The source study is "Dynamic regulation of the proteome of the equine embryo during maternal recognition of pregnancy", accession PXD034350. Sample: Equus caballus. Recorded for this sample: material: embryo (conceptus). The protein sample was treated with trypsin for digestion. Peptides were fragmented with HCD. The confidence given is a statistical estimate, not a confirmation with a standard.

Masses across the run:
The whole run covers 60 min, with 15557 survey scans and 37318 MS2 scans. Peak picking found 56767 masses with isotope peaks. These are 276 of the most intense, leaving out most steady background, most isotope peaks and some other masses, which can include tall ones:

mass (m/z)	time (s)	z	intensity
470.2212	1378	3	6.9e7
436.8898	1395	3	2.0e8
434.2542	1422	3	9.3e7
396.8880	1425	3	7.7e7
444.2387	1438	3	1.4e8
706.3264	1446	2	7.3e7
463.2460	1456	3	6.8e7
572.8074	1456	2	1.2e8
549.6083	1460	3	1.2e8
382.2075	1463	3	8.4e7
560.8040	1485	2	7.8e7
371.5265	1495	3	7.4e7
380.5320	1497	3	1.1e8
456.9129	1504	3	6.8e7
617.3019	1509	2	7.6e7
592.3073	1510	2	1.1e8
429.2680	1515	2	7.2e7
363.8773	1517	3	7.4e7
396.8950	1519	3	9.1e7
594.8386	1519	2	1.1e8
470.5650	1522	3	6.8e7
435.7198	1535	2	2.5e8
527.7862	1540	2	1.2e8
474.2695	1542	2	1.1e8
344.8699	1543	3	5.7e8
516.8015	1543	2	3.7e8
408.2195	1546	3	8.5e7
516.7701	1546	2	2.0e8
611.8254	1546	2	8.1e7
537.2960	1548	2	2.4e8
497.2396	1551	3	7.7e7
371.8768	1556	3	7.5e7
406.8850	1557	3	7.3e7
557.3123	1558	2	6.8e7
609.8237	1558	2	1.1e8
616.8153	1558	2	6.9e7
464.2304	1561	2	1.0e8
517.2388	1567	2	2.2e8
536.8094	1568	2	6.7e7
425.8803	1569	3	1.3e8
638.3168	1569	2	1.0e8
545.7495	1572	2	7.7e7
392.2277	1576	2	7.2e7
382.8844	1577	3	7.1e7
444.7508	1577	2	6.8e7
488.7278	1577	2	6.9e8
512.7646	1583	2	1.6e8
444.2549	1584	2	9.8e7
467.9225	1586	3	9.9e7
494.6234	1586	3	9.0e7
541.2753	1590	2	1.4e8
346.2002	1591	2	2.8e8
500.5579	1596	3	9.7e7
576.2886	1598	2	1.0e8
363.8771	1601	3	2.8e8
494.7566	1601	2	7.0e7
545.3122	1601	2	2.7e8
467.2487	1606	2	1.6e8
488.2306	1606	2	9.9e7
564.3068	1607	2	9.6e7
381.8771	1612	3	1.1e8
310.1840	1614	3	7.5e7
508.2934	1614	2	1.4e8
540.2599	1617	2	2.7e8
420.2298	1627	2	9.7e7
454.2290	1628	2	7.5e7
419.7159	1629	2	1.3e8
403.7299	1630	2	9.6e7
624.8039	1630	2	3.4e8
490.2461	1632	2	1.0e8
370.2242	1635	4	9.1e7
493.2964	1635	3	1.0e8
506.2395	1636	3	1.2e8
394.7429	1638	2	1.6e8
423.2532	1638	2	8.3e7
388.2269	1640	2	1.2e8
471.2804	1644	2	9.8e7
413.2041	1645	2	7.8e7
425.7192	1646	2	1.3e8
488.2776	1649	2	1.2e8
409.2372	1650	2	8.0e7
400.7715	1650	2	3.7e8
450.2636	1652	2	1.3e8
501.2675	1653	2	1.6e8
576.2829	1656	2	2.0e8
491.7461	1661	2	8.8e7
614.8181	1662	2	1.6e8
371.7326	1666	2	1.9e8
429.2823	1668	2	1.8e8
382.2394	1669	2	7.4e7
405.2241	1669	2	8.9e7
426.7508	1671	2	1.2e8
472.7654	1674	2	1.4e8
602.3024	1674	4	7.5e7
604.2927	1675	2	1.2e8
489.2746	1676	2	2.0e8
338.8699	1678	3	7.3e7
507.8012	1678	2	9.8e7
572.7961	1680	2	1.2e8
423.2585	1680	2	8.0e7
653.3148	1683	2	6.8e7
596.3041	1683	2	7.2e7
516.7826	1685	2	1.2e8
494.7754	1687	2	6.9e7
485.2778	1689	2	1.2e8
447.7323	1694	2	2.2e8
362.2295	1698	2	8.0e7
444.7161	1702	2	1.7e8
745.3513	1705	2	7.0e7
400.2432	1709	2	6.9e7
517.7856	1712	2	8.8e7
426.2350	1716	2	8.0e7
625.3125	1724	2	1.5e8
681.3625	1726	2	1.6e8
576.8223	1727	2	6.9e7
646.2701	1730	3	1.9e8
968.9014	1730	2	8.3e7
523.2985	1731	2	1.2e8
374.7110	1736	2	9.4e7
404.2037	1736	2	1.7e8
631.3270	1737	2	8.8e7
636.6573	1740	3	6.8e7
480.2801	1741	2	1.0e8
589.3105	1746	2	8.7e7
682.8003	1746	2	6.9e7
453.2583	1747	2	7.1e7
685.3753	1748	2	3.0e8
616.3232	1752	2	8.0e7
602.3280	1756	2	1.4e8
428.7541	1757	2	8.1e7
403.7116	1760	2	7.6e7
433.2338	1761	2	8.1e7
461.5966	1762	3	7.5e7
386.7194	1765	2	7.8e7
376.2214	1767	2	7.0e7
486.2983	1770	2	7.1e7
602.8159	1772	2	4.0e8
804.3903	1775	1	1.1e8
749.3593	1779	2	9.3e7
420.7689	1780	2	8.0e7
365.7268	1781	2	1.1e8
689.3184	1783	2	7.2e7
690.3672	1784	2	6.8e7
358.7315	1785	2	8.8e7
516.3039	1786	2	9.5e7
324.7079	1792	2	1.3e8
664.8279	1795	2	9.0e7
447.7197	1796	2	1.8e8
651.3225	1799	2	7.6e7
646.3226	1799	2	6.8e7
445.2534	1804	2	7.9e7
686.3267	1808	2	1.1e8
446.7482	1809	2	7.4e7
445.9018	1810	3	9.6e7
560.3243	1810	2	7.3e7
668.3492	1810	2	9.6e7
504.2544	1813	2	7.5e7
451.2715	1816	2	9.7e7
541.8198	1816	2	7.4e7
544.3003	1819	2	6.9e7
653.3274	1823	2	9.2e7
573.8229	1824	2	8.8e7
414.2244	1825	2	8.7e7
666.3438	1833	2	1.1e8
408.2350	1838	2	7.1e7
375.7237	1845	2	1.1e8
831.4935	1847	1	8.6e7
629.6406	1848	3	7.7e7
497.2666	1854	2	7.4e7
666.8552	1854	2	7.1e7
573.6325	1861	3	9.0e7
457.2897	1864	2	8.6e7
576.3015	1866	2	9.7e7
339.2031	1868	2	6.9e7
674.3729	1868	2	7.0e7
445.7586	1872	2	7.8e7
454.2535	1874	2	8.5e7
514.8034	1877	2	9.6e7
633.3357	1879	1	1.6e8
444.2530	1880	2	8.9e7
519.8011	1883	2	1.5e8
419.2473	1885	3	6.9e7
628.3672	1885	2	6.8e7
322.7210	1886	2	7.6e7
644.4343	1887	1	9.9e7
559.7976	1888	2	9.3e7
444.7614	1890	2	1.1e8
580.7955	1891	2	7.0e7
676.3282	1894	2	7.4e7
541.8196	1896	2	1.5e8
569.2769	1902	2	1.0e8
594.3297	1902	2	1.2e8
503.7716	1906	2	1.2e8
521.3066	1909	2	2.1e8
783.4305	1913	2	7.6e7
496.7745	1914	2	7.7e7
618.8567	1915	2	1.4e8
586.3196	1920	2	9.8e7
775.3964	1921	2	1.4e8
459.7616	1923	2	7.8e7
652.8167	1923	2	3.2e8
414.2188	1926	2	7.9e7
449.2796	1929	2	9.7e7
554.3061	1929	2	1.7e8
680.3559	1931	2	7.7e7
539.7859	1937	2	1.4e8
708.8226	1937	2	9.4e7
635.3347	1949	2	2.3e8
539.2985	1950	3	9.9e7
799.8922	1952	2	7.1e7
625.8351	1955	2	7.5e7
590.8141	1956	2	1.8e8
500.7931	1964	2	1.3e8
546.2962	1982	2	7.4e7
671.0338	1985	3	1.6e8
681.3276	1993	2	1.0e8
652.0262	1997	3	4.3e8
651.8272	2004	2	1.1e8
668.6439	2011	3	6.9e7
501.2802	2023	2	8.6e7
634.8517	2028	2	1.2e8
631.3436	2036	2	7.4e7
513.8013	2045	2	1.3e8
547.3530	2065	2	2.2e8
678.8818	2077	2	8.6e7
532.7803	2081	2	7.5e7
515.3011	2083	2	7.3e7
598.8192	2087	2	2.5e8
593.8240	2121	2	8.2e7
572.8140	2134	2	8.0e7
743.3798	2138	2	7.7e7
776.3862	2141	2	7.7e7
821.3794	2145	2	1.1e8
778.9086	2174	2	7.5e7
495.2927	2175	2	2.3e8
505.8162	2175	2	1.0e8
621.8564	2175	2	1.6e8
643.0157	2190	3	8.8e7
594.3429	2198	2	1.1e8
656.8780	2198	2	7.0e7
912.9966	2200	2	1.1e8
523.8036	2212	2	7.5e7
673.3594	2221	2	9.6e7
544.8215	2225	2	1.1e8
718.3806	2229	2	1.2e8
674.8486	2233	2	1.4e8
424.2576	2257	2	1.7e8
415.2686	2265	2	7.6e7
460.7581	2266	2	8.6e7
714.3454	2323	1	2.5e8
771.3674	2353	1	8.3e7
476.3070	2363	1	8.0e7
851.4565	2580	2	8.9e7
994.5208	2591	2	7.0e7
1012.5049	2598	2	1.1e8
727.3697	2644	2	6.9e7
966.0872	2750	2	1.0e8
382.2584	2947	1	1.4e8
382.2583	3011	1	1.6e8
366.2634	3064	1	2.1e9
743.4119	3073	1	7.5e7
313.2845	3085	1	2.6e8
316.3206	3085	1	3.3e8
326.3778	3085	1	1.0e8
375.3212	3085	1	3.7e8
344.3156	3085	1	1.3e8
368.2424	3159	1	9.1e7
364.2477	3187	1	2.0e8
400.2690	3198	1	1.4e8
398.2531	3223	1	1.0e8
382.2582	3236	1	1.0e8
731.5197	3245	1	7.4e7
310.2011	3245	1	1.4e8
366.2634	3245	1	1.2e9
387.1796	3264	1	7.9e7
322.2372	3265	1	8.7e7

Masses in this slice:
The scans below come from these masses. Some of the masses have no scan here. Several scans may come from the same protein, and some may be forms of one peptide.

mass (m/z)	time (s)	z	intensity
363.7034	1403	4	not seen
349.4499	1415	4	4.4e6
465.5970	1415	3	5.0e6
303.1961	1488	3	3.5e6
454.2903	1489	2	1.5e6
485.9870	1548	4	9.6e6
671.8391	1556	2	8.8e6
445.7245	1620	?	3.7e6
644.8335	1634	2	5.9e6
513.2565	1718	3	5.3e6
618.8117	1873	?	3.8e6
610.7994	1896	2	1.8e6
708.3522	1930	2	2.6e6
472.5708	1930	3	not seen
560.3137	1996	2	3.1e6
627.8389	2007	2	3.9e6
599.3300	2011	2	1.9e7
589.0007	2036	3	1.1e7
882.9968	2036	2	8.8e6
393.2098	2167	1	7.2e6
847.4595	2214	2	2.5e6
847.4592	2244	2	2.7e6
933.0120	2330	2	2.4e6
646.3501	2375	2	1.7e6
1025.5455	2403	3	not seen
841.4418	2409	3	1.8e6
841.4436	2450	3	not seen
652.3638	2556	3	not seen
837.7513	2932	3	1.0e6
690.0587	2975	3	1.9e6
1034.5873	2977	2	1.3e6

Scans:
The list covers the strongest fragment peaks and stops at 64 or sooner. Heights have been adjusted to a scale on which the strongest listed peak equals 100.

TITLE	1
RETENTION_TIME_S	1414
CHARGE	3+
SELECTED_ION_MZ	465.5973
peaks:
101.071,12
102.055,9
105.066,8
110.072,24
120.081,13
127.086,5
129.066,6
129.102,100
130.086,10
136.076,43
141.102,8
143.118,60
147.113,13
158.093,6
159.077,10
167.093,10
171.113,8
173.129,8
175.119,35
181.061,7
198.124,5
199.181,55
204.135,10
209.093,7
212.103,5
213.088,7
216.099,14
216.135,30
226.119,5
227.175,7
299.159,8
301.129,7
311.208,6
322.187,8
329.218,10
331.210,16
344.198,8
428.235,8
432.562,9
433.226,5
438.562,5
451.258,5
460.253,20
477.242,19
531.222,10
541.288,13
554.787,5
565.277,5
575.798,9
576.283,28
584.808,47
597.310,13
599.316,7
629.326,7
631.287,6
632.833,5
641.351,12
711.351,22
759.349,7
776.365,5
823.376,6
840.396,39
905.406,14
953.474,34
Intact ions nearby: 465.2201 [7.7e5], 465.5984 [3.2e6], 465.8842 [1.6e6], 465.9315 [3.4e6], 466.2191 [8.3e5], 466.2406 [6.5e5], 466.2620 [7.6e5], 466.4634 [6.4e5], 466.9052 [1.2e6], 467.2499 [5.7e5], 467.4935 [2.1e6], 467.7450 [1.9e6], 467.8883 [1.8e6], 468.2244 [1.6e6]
Assignments:
175.119  y1 +R
331.210  y3 +GV
460.253  y4 +E
597.310  y5 +H
299.159  y5^2
711.351  y6 +N
840.396  y7 +E
953.474  y8 +I
477.242  y8^2
541.288  y9^2 +K
584.808  y10^2 +S
641.351  y11^2 +I
227.175  b2 +II
158.093  y1-NH3
823.376  y7-NH3
575.798  y10-H2O^2
632.833  y11-NH3^2
199.181  a2
198.124  internal-SK-H2O
216.135  internal-SK
311.208  internal-ISK-H2O
329.218  internal-ISK
102.055  imm(E)
110.072  imm(H)
ID: IISKIENHEGVR
Confidence in the match: 99%
Next best: none found

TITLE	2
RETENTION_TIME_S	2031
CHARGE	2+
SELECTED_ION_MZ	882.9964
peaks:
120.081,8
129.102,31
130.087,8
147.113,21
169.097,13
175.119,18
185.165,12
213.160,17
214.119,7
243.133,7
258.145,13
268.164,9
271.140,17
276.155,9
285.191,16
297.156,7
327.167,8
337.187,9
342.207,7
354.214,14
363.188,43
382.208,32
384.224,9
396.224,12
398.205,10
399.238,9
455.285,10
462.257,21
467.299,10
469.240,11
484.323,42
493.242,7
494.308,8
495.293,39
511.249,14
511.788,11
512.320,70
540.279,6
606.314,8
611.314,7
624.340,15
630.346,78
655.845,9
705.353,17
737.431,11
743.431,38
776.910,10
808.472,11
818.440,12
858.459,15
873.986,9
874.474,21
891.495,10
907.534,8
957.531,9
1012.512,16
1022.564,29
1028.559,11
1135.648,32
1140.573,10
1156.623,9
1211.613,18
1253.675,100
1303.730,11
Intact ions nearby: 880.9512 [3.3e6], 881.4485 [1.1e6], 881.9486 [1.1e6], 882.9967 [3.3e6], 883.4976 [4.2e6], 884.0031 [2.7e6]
Assignments:
147.113  y1 +K
276.155  y2 +E
363.188  y3 +S
462.257  y4 +V
630.346  y6 +PA
743.431  y7 +L
858.459  y8 +D
957.531  y9 +V
1028.559  y10 +A
1156.623  y12 +GA
1253.675  y13 +P
285.191  b3 +KGV
399.238  b4 +N
512.320  b5 +L
737.431  b8 +PGA
808.472  b9 +A
907.534  b10 +V
1022.564  b11 +D
511.788  b11^2
1135.648  b12 +L
1303.730  b14 +PA
129.102  y1-H2O
130.087  y1-NH3
258.145  y2-H2O
169.097  b2-NH3
268.164  b3-NH3
382.208  b4-NH3
494.308  b5-H2O
495.293  b5-NH3
396.224  b9-NH3^2
484.323  a5
873.986  parent-H2O^2
874.474  parent-NH3^2
214.119  internal-VN
271.140  internal-GVN
297.156  internal-PGAA
384.224  internal-GVNL
511.249  internal-PGAAVD
ID: KGVNLPGAAVDLPAVSEK
Confidence in the match: 99%
Next best: none found

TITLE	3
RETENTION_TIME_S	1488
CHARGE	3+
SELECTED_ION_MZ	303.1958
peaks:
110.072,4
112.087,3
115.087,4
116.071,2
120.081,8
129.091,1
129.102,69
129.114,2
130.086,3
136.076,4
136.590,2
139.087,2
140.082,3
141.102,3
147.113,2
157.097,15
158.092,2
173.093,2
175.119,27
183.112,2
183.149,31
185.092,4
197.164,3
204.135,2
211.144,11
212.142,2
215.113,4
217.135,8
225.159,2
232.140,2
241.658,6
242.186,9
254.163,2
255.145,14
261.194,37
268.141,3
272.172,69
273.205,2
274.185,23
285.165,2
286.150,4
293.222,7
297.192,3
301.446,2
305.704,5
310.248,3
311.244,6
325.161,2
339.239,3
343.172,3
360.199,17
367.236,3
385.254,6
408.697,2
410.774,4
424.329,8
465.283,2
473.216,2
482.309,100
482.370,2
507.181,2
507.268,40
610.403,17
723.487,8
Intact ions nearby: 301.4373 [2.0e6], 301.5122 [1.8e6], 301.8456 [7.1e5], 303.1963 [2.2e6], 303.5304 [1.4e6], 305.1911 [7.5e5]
Assignments:
175.119  y1 +R
272.172  y2 +P
136.590  y2^2
385.254  y3 +L
482.309  y4 +P
241.658  y4^2
610.403  y5 +K
305.704  y5^2
723.487  y6 +L
410.774  y7^2 +P
274.185  y7^3
185.092  b2 +SP
367.236  b7^2
158.092  y1-NH3
254.163  y2-H2O
255.145  y2-NH3
465.283  y4-NH3
157.097  a2
297.192  parent-H2O^3
183.149  internal-PL-CO
211.144  internal-PL
242.186  internal-LK
339.239  internal-PLK
112.087  imm(R-NH3)
129.114  imm(R)
ID: SPLKPLPR
Confidence in the match: 99%
Next best: none found

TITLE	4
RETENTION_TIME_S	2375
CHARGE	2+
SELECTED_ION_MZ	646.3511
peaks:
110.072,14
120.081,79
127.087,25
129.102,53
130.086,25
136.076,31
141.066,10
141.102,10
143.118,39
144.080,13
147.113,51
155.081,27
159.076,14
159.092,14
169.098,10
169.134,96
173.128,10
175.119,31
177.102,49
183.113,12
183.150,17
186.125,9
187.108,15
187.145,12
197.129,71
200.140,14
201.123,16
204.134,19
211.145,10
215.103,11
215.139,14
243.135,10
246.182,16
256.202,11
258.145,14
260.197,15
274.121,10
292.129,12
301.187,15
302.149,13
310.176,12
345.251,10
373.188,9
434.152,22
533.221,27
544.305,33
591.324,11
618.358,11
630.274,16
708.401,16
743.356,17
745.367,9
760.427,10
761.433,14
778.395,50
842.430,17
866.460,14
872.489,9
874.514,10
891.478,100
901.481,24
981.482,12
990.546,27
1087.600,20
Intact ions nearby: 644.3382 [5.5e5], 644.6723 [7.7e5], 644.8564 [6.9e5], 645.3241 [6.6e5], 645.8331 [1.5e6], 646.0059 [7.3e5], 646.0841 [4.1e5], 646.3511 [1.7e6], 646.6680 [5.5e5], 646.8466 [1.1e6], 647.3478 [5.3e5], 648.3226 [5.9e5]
Assignments:
147.113  y1 +K
246.182  y2 +V
345.251  y3 +V
778.395  y6 +C[Carbamidomethyl]C[Carbamidomethyl]I
891.478  y7 +I
990.546  y8 +V
1087.600  y9 +P
544.305  y9^2
302.149  b3 +GFP
129.102  y1-H2O
130.086  y1-NH3
177.102  a2
373.188  internal-VIC[Carbamidomethyl]
434.152  internal-IC[Carbamidomethyl]C[Carbamidomethyl]
533.221  internal-VIC[Carbamidomethyl]C[Carbamidomethyl]
630.274  internal-PVIC[Carbamidomethyl]C[Carbamidomethyl]
743.356  internal-PVIC[Carbamidomethyl]C[Carbamidomethyl]I
120.081  imm(F)
ID: GFPVIC[Carbamidomethyl]C[Carbamidomethyl]IVVK
Confidence in the match: 99%
Next best: none found

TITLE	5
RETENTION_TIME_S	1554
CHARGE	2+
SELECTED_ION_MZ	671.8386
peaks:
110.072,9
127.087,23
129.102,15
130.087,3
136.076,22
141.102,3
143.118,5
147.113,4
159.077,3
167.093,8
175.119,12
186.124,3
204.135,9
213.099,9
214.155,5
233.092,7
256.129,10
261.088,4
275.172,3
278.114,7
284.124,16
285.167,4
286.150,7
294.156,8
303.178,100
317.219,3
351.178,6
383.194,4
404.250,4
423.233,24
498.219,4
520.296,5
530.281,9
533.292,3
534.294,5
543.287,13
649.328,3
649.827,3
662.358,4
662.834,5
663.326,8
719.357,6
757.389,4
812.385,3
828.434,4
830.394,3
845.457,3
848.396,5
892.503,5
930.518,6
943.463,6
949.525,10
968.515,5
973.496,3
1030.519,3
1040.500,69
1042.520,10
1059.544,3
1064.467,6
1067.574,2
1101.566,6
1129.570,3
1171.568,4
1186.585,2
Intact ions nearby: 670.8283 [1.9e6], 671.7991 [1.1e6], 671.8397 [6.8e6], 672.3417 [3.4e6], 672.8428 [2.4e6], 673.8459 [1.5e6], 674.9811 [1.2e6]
Assignments:
175.119  y1 +R
303.178  y3 +GA
286.150  b2 +RQ[Deamidated]
812.385  b8
1040.500  b10 +LD
285.167  y3-H2O
662.834  parent-H2O^2
663.326  parent-NH3^2
ID: RQ[Deamidated]DSAGPVLDGAR
Confidence in the match: 25%
Next best: none found

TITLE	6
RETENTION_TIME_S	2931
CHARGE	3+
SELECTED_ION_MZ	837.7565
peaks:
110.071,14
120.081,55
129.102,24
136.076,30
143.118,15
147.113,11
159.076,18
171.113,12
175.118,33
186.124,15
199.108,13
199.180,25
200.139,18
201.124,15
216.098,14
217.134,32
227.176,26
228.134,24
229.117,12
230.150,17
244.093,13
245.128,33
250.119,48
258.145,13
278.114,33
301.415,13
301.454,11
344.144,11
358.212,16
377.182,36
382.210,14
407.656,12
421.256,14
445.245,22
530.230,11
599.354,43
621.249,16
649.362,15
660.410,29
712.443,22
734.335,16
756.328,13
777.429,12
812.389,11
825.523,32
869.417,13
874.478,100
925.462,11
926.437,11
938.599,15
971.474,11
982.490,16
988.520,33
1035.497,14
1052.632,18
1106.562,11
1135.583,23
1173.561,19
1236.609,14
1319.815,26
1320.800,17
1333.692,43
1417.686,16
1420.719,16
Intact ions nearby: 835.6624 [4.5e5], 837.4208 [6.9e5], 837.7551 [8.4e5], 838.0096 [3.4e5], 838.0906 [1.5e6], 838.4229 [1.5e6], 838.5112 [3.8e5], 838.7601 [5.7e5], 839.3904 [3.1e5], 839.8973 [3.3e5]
Assignments:
175.118  y1 +R
421.256  y3 +FV
649.362  y5 +EV
777.429  y6 +Q
874.478  y7 +P
988.520  y8 +N
1135.583  y9 +F
1333.692  y11 +PT
1420.719  y12 +S
278.114  b2 +NY
377.182  b3 +V
621.249  b5 +ED
734.335  b6 +I
250.119  a2
344.144  internal-VED
358.212  internal-IPF
445.245  internal-PFLS
120.081  imm(F)
136.076  imm(Y)
ID: NYVEDIPFLSPTFNPQEVFVR
Confidence in the match: 99%
Next best: none found

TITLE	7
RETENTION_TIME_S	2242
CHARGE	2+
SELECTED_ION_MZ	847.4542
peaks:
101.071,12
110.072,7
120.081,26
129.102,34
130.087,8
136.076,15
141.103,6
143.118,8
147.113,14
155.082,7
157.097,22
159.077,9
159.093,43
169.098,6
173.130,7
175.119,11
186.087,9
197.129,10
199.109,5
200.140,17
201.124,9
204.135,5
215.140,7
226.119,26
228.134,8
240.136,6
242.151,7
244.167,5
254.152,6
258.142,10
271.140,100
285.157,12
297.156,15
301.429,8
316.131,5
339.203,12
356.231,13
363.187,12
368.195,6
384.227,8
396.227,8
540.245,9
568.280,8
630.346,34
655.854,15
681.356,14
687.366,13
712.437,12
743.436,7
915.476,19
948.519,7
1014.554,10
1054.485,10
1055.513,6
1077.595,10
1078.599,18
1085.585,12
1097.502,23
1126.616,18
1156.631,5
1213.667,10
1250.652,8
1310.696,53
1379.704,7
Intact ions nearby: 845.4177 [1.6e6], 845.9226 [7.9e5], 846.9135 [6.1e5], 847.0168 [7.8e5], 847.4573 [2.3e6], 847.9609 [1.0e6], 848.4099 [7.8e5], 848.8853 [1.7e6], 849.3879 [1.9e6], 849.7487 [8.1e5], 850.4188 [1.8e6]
Assignments:
147.113  y1 +K
363.187  y3 +SE
630.346  y6 +PAV
743.436  y7 +L
915.476  y8 +D[Carbamidomethyl]
1014.554  y9 +V
1085.585  y10 +A
1156.631  y11 +A
1310.696  y13 +PG
655.854  y13^2
157.097  b2 +GV
271.140  b3 +N
384.227  b4 +L
130.087  y1-NH3
258.142  y2-H2O
129.102  a2
356.231  a4
141.103  internal-PA-CO
155.082  internal-PG
169.098  internal-PA
200.140  internal-NL-CO
226.119  internal-PGA
228.134  internal-NL
242.151  internal-AAV
297.156  internal-PGAA
339.203  internal-LPGA
396.227  internal-PGAAV
ID: GVNLPGAAVD[Carbamidomethyl]LPAVSEK
Confidence in the match: 40%
Next best: none found

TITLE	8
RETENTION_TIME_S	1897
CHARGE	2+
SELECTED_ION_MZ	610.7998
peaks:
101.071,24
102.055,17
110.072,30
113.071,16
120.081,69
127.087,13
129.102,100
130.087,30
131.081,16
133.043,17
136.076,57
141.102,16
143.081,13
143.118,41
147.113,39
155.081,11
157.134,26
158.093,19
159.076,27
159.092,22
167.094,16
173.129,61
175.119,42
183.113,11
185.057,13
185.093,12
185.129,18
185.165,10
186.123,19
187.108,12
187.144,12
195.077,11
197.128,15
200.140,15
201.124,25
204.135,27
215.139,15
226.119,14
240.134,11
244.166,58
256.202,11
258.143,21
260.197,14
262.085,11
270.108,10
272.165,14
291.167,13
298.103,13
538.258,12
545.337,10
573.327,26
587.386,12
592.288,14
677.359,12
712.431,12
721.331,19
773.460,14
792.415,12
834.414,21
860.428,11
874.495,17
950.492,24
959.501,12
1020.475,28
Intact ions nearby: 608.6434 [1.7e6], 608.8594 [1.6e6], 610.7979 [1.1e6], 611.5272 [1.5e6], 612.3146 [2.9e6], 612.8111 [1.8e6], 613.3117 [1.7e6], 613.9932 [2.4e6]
Assignments:
175.119  y1 +R
592.288  y5
721.331  y6 +E
834.414  y7 +L
1020.475  y9 +GE
201.124  b2 +SL
258.143  b3 +G
158.093  y1-NH3
183.113  b2-H2O
240.134  b3-H2O
173.129  a2
102.055  imm(E)
133.043  imm(C(cam))
ID: SLGELEC[Carbamidomethyl]SVAR
Confidence in the match: 99%
Next best: none found

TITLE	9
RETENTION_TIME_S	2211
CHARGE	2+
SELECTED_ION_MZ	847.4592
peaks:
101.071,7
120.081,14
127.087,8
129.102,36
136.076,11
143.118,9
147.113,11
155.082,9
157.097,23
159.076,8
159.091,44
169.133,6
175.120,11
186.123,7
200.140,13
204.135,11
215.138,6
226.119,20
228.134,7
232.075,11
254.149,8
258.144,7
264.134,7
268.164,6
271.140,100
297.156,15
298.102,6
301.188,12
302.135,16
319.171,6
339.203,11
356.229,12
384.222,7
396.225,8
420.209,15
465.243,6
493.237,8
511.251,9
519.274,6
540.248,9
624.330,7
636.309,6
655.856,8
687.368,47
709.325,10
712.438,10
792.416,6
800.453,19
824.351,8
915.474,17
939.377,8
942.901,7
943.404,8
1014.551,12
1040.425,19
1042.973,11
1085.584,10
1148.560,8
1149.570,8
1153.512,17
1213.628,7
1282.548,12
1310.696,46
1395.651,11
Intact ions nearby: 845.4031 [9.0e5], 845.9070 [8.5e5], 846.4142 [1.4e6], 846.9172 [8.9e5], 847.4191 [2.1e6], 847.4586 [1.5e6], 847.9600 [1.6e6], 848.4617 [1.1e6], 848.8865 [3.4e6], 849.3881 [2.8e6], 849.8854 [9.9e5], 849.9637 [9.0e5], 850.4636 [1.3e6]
Assignments:
147.113  y1 +K
420.209  y3 +SE[Carbamidomethyl]
519.274  y4 +V
687.368  y6 +PA
800.453  y7 +L
915.474  y8 +D
1014.551  y9 +V
1085.584  y10 +A
1310.696  y13 +PGA
655.856  y13^2
157.097  b2 +GV
271.140  b3 +N
384.222  b4 +L
129.102  a2
356.229  a4
127.087  internal-PG-CO
155.082  internal-PG
200.140  internal-NL-CO
226.119  internal-PGA
228.134  internal-NL
258.144  internal-AVS
268.164  internal-LPG
297.156  internal-PGAA
339.203  internal-LPGA
396.225  internal-PGAAV
511.251  internal-PGAAVD
ID: GVNLPGAAVDLPAVSE[Carbamidomethyl]K
Confidence in the match: 60%
Next best: none found

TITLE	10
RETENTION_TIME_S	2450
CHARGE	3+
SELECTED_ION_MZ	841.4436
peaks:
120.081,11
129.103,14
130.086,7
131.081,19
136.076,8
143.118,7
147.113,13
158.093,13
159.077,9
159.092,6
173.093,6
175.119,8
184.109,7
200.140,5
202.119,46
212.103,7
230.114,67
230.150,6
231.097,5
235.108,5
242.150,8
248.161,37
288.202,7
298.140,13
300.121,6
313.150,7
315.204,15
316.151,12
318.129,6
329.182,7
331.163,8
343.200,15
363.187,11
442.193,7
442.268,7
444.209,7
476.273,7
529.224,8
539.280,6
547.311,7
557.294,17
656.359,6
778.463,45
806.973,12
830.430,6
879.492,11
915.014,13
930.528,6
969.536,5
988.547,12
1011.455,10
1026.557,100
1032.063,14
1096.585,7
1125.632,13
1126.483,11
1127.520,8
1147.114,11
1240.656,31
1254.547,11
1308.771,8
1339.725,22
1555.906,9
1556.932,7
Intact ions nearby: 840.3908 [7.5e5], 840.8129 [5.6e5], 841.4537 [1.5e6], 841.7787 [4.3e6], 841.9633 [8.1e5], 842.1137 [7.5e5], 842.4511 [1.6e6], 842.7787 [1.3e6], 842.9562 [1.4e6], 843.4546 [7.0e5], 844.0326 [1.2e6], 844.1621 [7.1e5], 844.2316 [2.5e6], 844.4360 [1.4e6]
Assignments:
147.113  y1 +K
248.161  y2 +T
363.187  y3 +D
476.273  y4 +L
547.311  y5 +A
778.463  y14^2
879.492  y16^2 +SD
915.014  y17^2 +A
988.547  y18^2 +F
1032.063  y19^2 +S
1096.585  y20^2 +E
1147.114  y21^2 +T
159.077  b1 +[Carbamidomethyl]-T
230.114  b2 +A
331.163  b3 +T
129.103  y1-H2O
130.086  y1-NH3
230.150  y2-H2O
173.093  y3-H2O^2
212.103  b2-H2O
313.150  b3-H2O
442.193  b4-H2O
529.224  b5-H2O
131.081  a1
202.119  a2
231.097  internal-TE
235.108  internal-SF
242.150  internal-AVA
300.121  internal-SDP
318.129  internal-TES
120.081  imm(F)
136.076  imm(Y)
ID: [Carbamidomethyl]-TATESFASDPILYRPVAVALDTK
Confidence in the match: 80%
Next best: none found

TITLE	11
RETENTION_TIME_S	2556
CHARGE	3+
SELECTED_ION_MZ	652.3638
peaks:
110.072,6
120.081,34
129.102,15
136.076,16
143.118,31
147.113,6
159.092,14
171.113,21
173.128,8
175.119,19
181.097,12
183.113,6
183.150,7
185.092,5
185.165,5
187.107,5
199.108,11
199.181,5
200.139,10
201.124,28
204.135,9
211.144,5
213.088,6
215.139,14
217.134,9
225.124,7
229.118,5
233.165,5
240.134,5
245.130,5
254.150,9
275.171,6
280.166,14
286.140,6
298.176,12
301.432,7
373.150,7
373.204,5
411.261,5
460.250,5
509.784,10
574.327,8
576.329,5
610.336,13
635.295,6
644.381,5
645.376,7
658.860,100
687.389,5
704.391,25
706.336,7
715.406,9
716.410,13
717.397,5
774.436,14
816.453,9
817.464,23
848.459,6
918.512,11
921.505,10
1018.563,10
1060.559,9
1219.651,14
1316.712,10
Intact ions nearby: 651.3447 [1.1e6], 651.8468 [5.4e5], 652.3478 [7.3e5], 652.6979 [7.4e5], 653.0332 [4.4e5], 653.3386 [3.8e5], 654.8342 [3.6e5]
Assignments:
175.119  y1 +R
576.329  y4 +IC[Carbamidomethyl]K
704.391  y6 +GA
817.464  y7 +I
918.512  y8 +T
1219.651  y11 +PGF
610.336  y11^2
1316.712  y12 +P
658.860  y12^2
715.406  y13^2 +L
229.118  b2 +DL
201.124  a2
298.176  a3
143.118  internal-IG-CO
171.113  internal-IG
181.097  internal-PT-H2O
183.150  internal-LP-CO
199.108  internal-PT
211.144  internal-LP
215.139  internal-TI
411.261  internal-LPTV
120.081  imm(F)
ID: DLPTVLPPGFTIGAIC[Carbamidomethyl]KR
Confidence in the match: 99%
Next best: none found

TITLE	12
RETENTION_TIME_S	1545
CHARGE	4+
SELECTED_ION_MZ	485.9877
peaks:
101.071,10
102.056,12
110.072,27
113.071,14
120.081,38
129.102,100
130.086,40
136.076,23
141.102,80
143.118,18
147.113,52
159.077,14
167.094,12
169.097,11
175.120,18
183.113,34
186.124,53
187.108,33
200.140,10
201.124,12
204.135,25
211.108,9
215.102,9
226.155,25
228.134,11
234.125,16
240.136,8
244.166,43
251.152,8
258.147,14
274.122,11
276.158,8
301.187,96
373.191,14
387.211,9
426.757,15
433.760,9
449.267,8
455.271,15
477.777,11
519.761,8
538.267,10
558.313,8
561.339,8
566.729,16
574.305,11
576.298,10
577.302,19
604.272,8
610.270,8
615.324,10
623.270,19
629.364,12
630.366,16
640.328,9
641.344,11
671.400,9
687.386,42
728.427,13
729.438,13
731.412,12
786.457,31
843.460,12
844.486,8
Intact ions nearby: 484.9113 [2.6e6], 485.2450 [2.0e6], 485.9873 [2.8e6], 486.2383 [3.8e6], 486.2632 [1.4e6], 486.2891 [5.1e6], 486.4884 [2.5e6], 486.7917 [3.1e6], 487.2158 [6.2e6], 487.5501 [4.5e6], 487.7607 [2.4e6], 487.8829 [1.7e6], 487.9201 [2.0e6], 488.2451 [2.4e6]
Assignments: no assignments
ID: no peptide assigned

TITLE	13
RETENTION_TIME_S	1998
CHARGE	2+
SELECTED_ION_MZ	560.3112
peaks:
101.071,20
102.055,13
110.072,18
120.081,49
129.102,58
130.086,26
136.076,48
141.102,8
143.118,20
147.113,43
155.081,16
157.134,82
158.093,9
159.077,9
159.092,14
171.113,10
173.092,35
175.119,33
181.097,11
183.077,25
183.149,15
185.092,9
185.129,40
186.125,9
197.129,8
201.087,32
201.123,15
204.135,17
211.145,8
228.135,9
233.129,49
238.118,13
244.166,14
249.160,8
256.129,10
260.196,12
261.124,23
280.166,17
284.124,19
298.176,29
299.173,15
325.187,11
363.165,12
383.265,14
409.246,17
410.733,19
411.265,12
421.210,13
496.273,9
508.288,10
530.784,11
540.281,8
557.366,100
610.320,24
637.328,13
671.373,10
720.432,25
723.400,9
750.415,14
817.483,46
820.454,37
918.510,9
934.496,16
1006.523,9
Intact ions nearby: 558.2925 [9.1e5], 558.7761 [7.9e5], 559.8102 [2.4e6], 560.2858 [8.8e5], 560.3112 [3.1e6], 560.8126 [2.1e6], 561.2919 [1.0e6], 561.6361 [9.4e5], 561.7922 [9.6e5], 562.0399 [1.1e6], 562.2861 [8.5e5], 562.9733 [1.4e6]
Assignments:
175.119  y1 +R
508.288  y4 +LGY
637.328  y5 +E
750.415  y6 +L
1006.523  y9 +GQA
171.113  b2 +LG
299.173  b3 +Q
158.093  y1-NH3
143.118  a2
101.071  imm(Q)
102.055  imm(E)
136.076  imm(Y)
ID: LGQALELGYR
Confidence in the match: 90%
Next best: EATPYPSLIK selected as M+1 5%
Different peptides fit this precursor.

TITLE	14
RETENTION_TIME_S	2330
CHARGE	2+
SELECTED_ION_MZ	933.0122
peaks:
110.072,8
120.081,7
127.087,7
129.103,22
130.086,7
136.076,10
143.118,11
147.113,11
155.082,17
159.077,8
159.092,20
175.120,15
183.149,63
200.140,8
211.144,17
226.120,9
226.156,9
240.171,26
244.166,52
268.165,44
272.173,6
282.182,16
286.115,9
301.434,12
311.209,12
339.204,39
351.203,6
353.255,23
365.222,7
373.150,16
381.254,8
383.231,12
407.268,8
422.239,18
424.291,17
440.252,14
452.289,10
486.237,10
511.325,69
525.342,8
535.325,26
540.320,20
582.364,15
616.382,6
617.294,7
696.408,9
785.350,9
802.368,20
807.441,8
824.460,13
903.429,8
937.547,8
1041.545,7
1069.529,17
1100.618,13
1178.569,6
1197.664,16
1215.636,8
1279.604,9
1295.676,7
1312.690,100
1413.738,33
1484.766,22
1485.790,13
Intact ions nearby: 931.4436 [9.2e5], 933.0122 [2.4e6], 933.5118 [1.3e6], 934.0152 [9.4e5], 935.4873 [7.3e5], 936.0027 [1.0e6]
Assignments:
147.113  y1 +K
244.166  y2 +P
511.325  y5 +PGL
582.364  y6 +A
696.408  y7 +N
824.460  y8 +Q
937.547  y9 +I
1100.618  y10 +Y
1215.636  y11 +D
1312.690  y12 +P
1413.738  y13 +T
1484.766  y14 +A
268.165  b3 +IGP
381.254  b4 +I
452.289  b5 +A
129.103  y1-H2O
130.086  y1-NH3
226.156  y2-H2O
807.441  y8-NH3
1295.676  y12-NH3
535.325  b6-H2O
143.118  a2
240.171  a3
353.255  a4
424.291  a5
127.087  internal-GP-CO
155.082  internal-GP
183.149  internal-PI-CO
211.144  internal-PI
226.120  internal-APG
282.182  internal-PIA
339.204  internal-GPIA
365.222  internal-PGLP
383.231  internal-PIAT
617.294  internal-PDYIQ
136.076  imm(Y)
ID: IGPIATPDYIQNAPGLPK
Confidence in the match: 99%
Next best: none found

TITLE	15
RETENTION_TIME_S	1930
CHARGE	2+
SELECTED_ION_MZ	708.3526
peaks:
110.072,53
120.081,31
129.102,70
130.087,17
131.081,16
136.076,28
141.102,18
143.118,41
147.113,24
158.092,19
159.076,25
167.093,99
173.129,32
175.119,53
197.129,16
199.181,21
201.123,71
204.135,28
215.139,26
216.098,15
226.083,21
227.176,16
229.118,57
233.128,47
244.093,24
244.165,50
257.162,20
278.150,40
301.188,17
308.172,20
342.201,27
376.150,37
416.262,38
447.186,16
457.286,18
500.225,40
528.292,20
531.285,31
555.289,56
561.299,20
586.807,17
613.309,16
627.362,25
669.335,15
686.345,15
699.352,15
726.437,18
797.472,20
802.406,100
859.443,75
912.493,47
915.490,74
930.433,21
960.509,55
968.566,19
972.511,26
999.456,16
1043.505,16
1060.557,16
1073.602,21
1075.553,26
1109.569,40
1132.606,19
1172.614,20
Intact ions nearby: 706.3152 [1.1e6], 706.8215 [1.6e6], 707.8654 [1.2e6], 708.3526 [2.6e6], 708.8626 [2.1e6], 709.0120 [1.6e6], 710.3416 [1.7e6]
Assignments:
147.113  y1 +K
244.165  y2 +P
528.292  y4 +FH
627.362  y5 +V
726.437  y6 +V
797.472  y7 +A
912.493  y8 +D
1075.553  y9 +Y
1172.614  y10 +P
586.807  y10^2
244.093  b2 +EN
129.102  y1-H2O
130.087  y1-NH3
226.083  b2-H2O
216.098  a2
699.352  parent-H2O^2
376.150  internal-PYD
447.186  internal-PYDA
110.072  imm(H)
120.081  imm(F)
136.076  imm(Y)
ID: ENPYDAVVFHPK
Confidence in the match: 99%
Next best: none found

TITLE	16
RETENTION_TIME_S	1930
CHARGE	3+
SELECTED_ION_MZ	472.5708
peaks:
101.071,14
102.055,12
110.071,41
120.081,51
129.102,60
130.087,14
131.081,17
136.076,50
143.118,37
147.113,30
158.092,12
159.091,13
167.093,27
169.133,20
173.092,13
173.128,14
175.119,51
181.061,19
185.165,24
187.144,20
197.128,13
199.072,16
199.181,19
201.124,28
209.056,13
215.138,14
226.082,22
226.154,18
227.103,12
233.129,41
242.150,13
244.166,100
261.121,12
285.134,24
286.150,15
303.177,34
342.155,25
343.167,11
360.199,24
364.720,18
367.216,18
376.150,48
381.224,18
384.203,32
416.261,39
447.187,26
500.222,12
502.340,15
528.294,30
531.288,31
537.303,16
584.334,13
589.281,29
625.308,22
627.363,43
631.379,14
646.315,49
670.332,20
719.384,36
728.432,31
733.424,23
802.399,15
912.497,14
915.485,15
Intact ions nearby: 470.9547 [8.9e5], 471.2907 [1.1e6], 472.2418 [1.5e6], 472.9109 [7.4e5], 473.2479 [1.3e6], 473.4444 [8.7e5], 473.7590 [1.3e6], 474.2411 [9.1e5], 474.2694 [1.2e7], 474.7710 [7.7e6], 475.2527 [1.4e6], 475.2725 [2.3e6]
The same neutral mass as scan 15, in a different charge state and at about the same time. Recurring here: scan 15's y1, y2, y4, y5 and y8.
Assignments:
147.113  y1 +K
244.166  y2 +P
381.224  y3 +H
528.294  y4 +F
627.363  y5 +V
912.497  y8 +DAV
129.102  y1-H2O
130.087  y1-NH3
226.154  y2-H2O
226.082  b2-H2O
102.055  a1
376.150  internal-PYD
384.203  internal-VFH
447.187  internal-PYDA
110.071  imm(H)
120.081  imm(F)
136.076  imm(Y)
ID: ENPYDAVVFHPK
Confidence in the match: 99%
Next best: none found

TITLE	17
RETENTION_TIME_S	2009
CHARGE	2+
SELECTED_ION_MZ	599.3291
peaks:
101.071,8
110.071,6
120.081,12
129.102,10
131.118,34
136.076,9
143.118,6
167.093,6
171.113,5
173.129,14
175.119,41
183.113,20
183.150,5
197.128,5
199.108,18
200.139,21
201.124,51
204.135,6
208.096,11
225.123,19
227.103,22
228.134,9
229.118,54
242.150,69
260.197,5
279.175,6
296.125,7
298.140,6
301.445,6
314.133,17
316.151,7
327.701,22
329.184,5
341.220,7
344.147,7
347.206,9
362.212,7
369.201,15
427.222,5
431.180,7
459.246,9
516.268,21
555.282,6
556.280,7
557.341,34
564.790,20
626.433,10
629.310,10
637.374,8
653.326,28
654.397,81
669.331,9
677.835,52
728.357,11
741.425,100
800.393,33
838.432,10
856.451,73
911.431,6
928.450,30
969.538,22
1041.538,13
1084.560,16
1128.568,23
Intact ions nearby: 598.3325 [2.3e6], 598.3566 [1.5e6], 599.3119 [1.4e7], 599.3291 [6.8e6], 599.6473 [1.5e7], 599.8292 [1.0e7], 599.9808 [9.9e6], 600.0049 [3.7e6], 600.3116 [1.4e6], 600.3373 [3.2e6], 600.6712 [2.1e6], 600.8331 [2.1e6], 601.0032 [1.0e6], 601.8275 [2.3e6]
Assignments:
175.119  y1 +R
347.206  y3 +TA
557.341  y5 +PI
279.175  y5^2
654.397  y6 +P
327.701  y6^2
741.425  y7 +S
856.451  y8 +D
969.538  y9 +I
1084.560  y10 +D
229.118  b2 +LD
637.374  y6-NH3
362.212  y7-H2O^2
201.124  a2
298.140  internal-IDS-H2O
316.151  internal-IDS
344.147  internal-DID
431.180  internal-DIDS
ID: LDIDSPPITAR
Confidence in the match: 99%
Next best: none found

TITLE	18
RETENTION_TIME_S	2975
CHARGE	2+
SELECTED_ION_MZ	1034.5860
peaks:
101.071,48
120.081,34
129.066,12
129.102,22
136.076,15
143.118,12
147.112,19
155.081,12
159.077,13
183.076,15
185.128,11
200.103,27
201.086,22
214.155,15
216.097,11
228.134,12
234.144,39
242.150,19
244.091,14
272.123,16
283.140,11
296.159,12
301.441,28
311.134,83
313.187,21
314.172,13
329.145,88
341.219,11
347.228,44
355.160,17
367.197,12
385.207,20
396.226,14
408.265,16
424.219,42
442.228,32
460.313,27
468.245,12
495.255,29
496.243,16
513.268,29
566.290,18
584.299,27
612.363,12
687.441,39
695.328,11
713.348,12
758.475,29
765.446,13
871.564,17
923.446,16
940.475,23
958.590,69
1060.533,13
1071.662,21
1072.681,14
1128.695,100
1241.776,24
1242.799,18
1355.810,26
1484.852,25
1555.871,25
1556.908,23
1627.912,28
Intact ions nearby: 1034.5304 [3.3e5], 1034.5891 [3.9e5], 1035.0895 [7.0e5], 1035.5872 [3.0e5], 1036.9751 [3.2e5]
Assignments:
147.112  y1 +K
234.144  y2 +S
347.228  y3 +L
460.313  y4 +L
687.441  y6 +NL
758.475  y7 +A
871.564  y8 +L
958.590  y9 +S
1071.662  y10 +I
1128.695  y11 +G
1241.776  y12 +L
1355.810  y13 +N
1484.852  y14 +E
201.086  b2 +EA
329.145  b3 +Q
442.228  b4 +L
513.268  b5 +A
584.299  b6 +A
713.348  b7 +E
940.475  b9 +NL
129.102  y1-H2O
183.076  b2-H2O
311.134  b3-H2O
424.219  b4-H2O
495.255  b5-H2O
496.243  b5-NH3
566.290  b6-H2O
695.328  b7-H2O
923.446  b9-NH3
185.128  internal-LA
200.103  internal-AQ
214.155  internal-QL-CO
216.097  internal-EN-CO
228.134  internal-NL
242.150  internal-QL
244.091  internal-EN
272.123  internal-AAE
313.187  internal-AQL
341.219  internal-NLL
385.207  internal-LAAE
101.071  imm(Q)
ID: EAQLAAENLGISLANLLLSK
Confidence in the match: 99%
Next best: none found

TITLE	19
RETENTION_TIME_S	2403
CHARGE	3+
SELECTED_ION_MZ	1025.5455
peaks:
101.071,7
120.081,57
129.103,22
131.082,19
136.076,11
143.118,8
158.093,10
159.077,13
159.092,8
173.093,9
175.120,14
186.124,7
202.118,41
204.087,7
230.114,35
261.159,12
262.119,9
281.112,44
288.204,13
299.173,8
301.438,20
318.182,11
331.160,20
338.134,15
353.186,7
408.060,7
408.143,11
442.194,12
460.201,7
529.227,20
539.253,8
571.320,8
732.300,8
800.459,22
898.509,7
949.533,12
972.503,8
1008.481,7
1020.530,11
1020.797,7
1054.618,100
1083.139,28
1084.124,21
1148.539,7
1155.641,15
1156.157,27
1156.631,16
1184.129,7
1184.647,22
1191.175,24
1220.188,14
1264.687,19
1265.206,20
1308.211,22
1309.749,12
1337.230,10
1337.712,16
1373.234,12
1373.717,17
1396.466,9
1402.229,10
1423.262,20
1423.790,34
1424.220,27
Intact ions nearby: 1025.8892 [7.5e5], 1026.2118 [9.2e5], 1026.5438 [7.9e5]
Assignments:
175.120  y1 +R
288.204  y2 +I
571.320  y5 +GPE
800.459  y7 +TK
949.533  y17^2
1054.618  y19^2 +PI
1155.641  y21^2 +SD
1191.175  y22^2 +A
1264.687  y23^2 +F
1308.211  y24^2 +S
1423.262  y26^2 +TE
159.077  b1 +[Carbamidomethyl]-T
230.114  b2 +A
331.160  b3 +T
460.201  b4 +E
158.093  y1-NH3
442.194  b4-H2O
529.227  b5-H2O
131.082  a1
202.118  a2
173.093  internal-AT
186.124  internal-KG
120.081  imm(F)
136.076  imm(Y)
ID: [Carbamidomethyl]-TATESFASDPILYRPVAVALDTKGPEIR
Confidence in the match: 35%
Next best: none found

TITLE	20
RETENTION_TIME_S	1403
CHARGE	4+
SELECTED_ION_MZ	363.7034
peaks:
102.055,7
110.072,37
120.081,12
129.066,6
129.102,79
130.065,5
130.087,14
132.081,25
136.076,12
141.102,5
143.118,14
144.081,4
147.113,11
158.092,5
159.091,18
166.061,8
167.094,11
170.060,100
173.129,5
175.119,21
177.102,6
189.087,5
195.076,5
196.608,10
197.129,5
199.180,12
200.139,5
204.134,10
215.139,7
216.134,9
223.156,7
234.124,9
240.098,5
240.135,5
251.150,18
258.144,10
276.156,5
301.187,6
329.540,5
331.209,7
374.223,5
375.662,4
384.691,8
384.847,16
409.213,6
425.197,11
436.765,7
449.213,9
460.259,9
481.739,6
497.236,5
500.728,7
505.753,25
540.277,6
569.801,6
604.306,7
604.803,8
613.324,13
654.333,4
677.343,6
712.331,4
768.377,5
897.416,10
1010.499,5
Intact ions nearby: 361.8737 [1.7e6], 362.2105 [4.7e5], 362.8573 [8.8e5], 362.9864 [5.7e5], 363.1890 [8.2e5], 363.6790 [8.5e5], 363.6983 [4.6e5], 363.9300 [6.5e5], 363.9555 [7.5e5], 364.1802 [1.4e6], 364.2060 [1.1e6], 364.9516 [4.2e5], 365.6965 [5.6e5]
Against scan 1, the neutral mass is about 57.01 Da heavier. Shared peaks include that scan's y1, y3 and y4. Moved by the same mass, divided by the ion's charge: that scan's y5 to 654.333, y6 to 768.377, y7 to 897.416, y8 to 1010.499, y8^2 to 505.753.
Assignments:
175.119  y1 +R
331.209  y3 +GV
460.259  y4 +E
654.333  y5 +H[Carbamidomethyl]
768.377  y6 +N
384.691  y6^2
897.416  y7 +E
449.213  y7^2
1010.499  y8 +I
505.753  y8^2
569.801  y9^2 +K
613.324  y10^2 +S
409.213  y10^3
158.092  y1-NH3
497.236  y8-NH3^2
604.306  y10-H2O^2
604.803  y10-NH3^2
199.180  a2
102.055  imm(E)
110.072  imm(H)
ID: IISKIENH[Carbamidomethyl]EGVR
Confidence in the match: 80%
Next best: IISKIENHE[Carbamidomethyl]GVR 10%
Too few site-determining ions to place the modification firmly.

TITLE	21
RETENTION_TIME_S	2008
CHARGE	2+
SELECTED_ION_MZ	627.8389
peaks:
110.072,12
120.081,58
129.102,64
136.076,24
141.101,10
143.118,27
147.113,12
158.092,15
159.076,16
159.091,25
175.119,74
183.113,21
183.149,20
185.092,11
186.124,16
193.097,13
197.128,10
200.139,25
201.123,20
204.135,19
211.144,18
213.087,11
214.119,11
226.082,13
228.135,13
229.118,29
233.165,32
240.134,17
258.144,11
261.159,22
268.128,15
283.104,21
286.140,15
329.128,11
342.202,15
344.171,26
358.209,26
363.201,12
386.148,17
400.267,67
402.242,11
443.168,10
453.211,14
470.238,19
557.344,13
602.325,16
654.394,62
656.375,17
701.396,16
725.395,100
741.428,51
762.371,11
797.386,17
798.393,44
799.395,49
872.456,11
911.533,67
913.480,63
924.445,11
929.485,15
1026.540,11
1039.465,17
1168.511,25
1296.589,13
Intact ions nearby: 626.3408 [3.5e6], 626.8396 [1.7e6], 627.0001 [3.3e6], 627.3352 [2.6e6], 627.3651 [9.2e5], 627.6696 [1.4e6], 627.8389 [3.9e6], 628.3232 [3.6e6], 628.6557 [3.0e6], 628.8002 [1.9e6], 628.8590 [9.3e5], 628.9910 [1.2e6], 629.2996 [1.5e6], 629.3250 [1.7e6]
Relative to scan 17, the neutral mass is about 57.02 Da heavier. Shared peaks include scan 17's b2, y1, y5, y6 and y7. Shifted by that mass: that scan's y8 to 913.480, y9 to 1026.540.
Assignments:
175.119  y1 +R
557.344  y5
654.394  y6 +P
741.428  y7 +S
913.480  y8 +D[Carbamidomethyl]
1026.540  y9 +I
229.118  b2 +LD
342.202  b3 +I
158.092  y1-NH3
201.123  a2
ID: LDID[Carbamidomethyl]SPPITAR
Confidence in the match: 90%
Next best: none found

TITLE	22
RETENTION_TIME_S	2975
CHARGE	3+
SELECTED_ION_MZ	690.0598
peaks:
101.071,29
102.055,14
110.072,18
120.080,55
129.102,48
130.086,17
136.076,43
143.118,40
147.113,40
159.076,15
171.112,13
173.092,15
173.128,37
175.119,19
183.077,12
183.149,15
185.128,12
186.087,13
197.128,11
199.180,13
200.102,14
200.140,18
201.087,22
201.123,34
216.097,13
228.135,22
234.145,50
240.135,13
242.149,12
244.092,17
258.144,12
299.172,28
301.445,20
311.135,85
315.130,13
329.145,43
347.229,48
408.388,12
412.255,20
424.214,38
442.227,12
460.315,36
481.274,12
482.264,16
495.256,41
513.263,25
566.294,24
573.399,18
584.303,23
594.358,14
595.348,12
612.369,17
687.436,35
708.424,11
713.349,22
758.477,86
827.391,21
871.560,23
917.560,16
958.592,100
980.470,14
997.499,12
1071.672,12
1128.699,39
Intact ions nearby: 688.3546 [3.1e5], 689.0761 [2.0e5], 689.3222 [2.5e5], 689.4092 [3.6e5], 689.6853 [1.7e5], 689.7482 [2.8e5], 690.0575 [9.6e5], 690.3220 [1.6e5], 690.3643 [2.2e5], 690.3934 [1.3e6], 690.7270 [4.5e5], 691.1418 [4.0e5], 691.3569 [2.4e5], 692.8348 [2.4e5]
The same neutral mass as scan 18, at another charge and at about the same time. Shared peaks include scan 18's y3, y4, y6, y7, y8, y9, y10 and y11.
Assignments:
147.113  y1 +K
234.145  y2 +S
347.229  y3 +L
460.315  y4 +L
573.399  y5 +L
687.436  y6 +N
758.477  y7 +A
871.560  y8 +L
958.592  y9 +S
1071.672  y10 +I
1128.699  y11 +G
201.087  b2 +EA
329.145  b3 +Q
442.227  b4 +L
513.263  b5 +A
584.303  b6 +A
713.349  b7 +E
827.391  b8 +N
997.499  b10 +LG
129.102  y1-H2O
130.086  y1-NH3
183.077  b2-H2O
311.135  b3-H2O
424.214  b4-H2O
495.256  b5-H2O
566.294  b6-H2O
980.470  b10-NH3
102.055  a1
173.092  a2
143.118  internal-LG-CO
171.112  internal-LG
173.128  internal-IS-CO
185.128  internal-LA
186.087  internal-AN
200.102  internal-AQ
200.140  internal-NL-CO
201.123  internal-IS
216.097  internal-EN-CO
228.135  internal-NL
240.135  internal-GIS-H2O
242.149  internal-QL
244.092  internal-EN
258.144  internal-GIS
299.172  internal-LAN
315.130  internal-AEN
412.255  internal-LANL
101.071  imm(Q)
ID: EAQLAAENLGISLANLLLSK
Confidence in the match: 99%
Next best: none found

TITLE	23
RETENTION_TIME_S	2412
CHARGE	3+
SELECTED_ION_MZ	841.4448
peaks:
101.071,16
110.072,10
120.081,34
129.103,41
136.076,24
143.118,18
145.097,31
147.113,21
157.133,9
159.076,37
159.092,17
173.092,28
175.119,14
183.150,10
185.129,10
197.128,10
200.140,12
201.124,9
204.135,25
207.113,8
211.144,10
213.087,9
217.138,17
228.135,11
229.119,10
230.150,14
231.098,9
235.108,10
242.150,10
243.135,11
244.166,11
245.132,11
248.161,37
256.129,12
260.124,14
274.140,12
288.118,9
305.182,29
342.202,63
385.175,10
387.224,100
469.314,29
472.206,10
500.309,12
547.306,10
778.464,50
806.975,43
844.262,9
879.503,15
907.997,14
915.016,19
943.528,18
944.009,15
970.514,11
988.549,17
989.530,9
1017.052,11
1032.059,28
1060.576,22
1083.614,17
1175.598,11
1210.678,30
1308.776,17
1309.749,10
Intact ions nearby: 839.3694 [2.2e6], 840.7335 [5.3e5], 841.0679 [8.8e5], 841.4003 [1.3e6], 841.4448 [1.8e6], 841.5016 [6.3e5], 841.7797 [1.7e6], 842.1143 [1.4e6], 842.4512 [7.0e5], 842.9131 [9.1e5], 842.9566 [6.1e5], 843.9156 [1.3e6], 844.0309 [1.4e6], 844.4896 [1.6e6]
Assignments:
147.113  y1 +K
248.161  y2 +T
547.306  y5 +ALD
778.464  y14^2
907.997  y16^2 +SD[Carbamidomethyl]
943.528  y17^2 +A
1017.052  y18^2 +F
1060.576  y19^2 +S
173.092  b2 +TA
274.140  b3 +T
129.103  y1-H2O
230.150  y2-H2O
256.129  b3-H2O
385.175  b4-H2O
472.206  b5-H2O
145.097  a2
242.150  internal-AVA
120.081  imm(F)
136.076  imm(Y)
ID: TATESFASD[Carbamidomethyl]PILYRPVAVALDTK
Confidence in the match: 30%
Next best: none found

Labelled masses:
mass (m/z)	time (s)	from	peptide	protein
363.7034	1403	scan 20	IISKIENH[Carbamidomethyl]EGVR (site uncertain)	PKM
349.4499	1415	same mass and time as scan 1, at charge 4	IISKIENHEGVR	PKM
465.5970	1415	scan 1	IISKIENHEGVR	PKM
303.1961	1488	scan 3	SPLKPLPR	ACP6
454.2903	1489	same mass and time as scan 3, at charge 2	SPLKPLPR	ACP6
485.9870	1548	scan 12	unlabelled	-
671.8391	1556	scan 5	RQ[Deamidated]DSAGPVLDGAR (only a guess)	CGNL1, if the peptide is right
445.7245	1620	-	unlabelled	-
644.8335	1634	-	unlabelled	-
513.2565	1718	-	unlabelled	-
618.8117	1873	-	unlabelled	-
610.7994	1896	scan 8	SLGELEC[Carbamidomethyl]SVAR	CGNL1
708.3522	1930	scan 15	ENPYDAVVFHPK	HMBS
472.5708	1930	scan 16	ENPYDAVVFHPK	HMBS
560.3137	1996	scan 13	LGQALELGYR	ALDH16A1
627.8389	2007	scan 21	LDID[Carbamidomethyl]SPPITAR	PKM
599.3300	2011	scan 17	LDIDSPPITAR	PKM
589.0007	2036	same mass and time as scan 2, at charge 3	KGVNLPGAAVDLPAVSEK	PKM
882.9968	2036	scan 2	KGVNLPGAAVDLPAVSEK	PKM
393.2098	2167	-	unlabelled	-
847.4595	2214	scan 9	GVNLPGAAVDLPAVSE[Carbamidomethyl]K (uncertain)	PKM, if the peptide is right
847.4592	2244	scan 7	GVNLPGAAVD[Carbamidomethyl]LPAVSEK (only a guess)	PKM, if the peptide is right
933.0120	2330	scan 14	IGPIATPDYIQNAPGLPK	ACSS2
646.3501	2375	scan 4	GFPVIC[Carbamidomethyl]C[Carbamidomethyl]IVVK	ACSS2
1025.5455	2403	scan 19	[Carbamidomethyl]-TATESFASDPILYRPVAVALDTKGPEIR (only a guess)	PKM, if the peptide is right
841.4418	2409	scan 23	TATESFASD[Carbamidomethyl]PILYRPVAVALDTK (only a guess)	PKM, if the peptide is right
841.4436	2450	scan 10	[Carbamidomethyl]-TATESFASDPILYRPVAVALDTK (uncertain)	PKM, if the peptide is right
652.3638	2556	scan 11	DLPTVLPPGFTIGAIC[Carbamidomethyl]KR	HMBS
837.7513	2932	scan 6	NYVEDIPFLSPTFNPQEVFVR	ACP6
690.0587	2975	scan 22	EAQLAAENLGISLANLLLSK	HMBS
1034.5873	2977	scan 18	EAQLAAENLGISLANLLLSK	HMBS

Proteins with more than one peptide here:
- Scans 1, 2, 17, 20 and 21: 3 peptides of Pyruvate kinase (PKM, A0A3Q2I196). These scans cover residues 99-109, 273-290 and 333-344 of its 597 residues. Scans 7, 9, 10, 19 and 23 may belong here too.
- Scans 3 and 6: 2 peptides of acid phosphatase (ACP6, A0A9L0RKE0). These scans cover residues 63-70 and 181-201 of its 467 residues.
- Scans 4 and 14: 2 peptides of Propionate--CoA ligase (ACSS2, A0A9L0SS95). These scans cover residues 246-256 and 665-682 of its 727 residues.
- Scans 11, 15, 16, 18 and 22: 3 peptides of hydroxymethylbilane synthase (HMBS, A0A3Q2H2I1). These scans cover residues 99-128 and 308-327 of its 343 residues.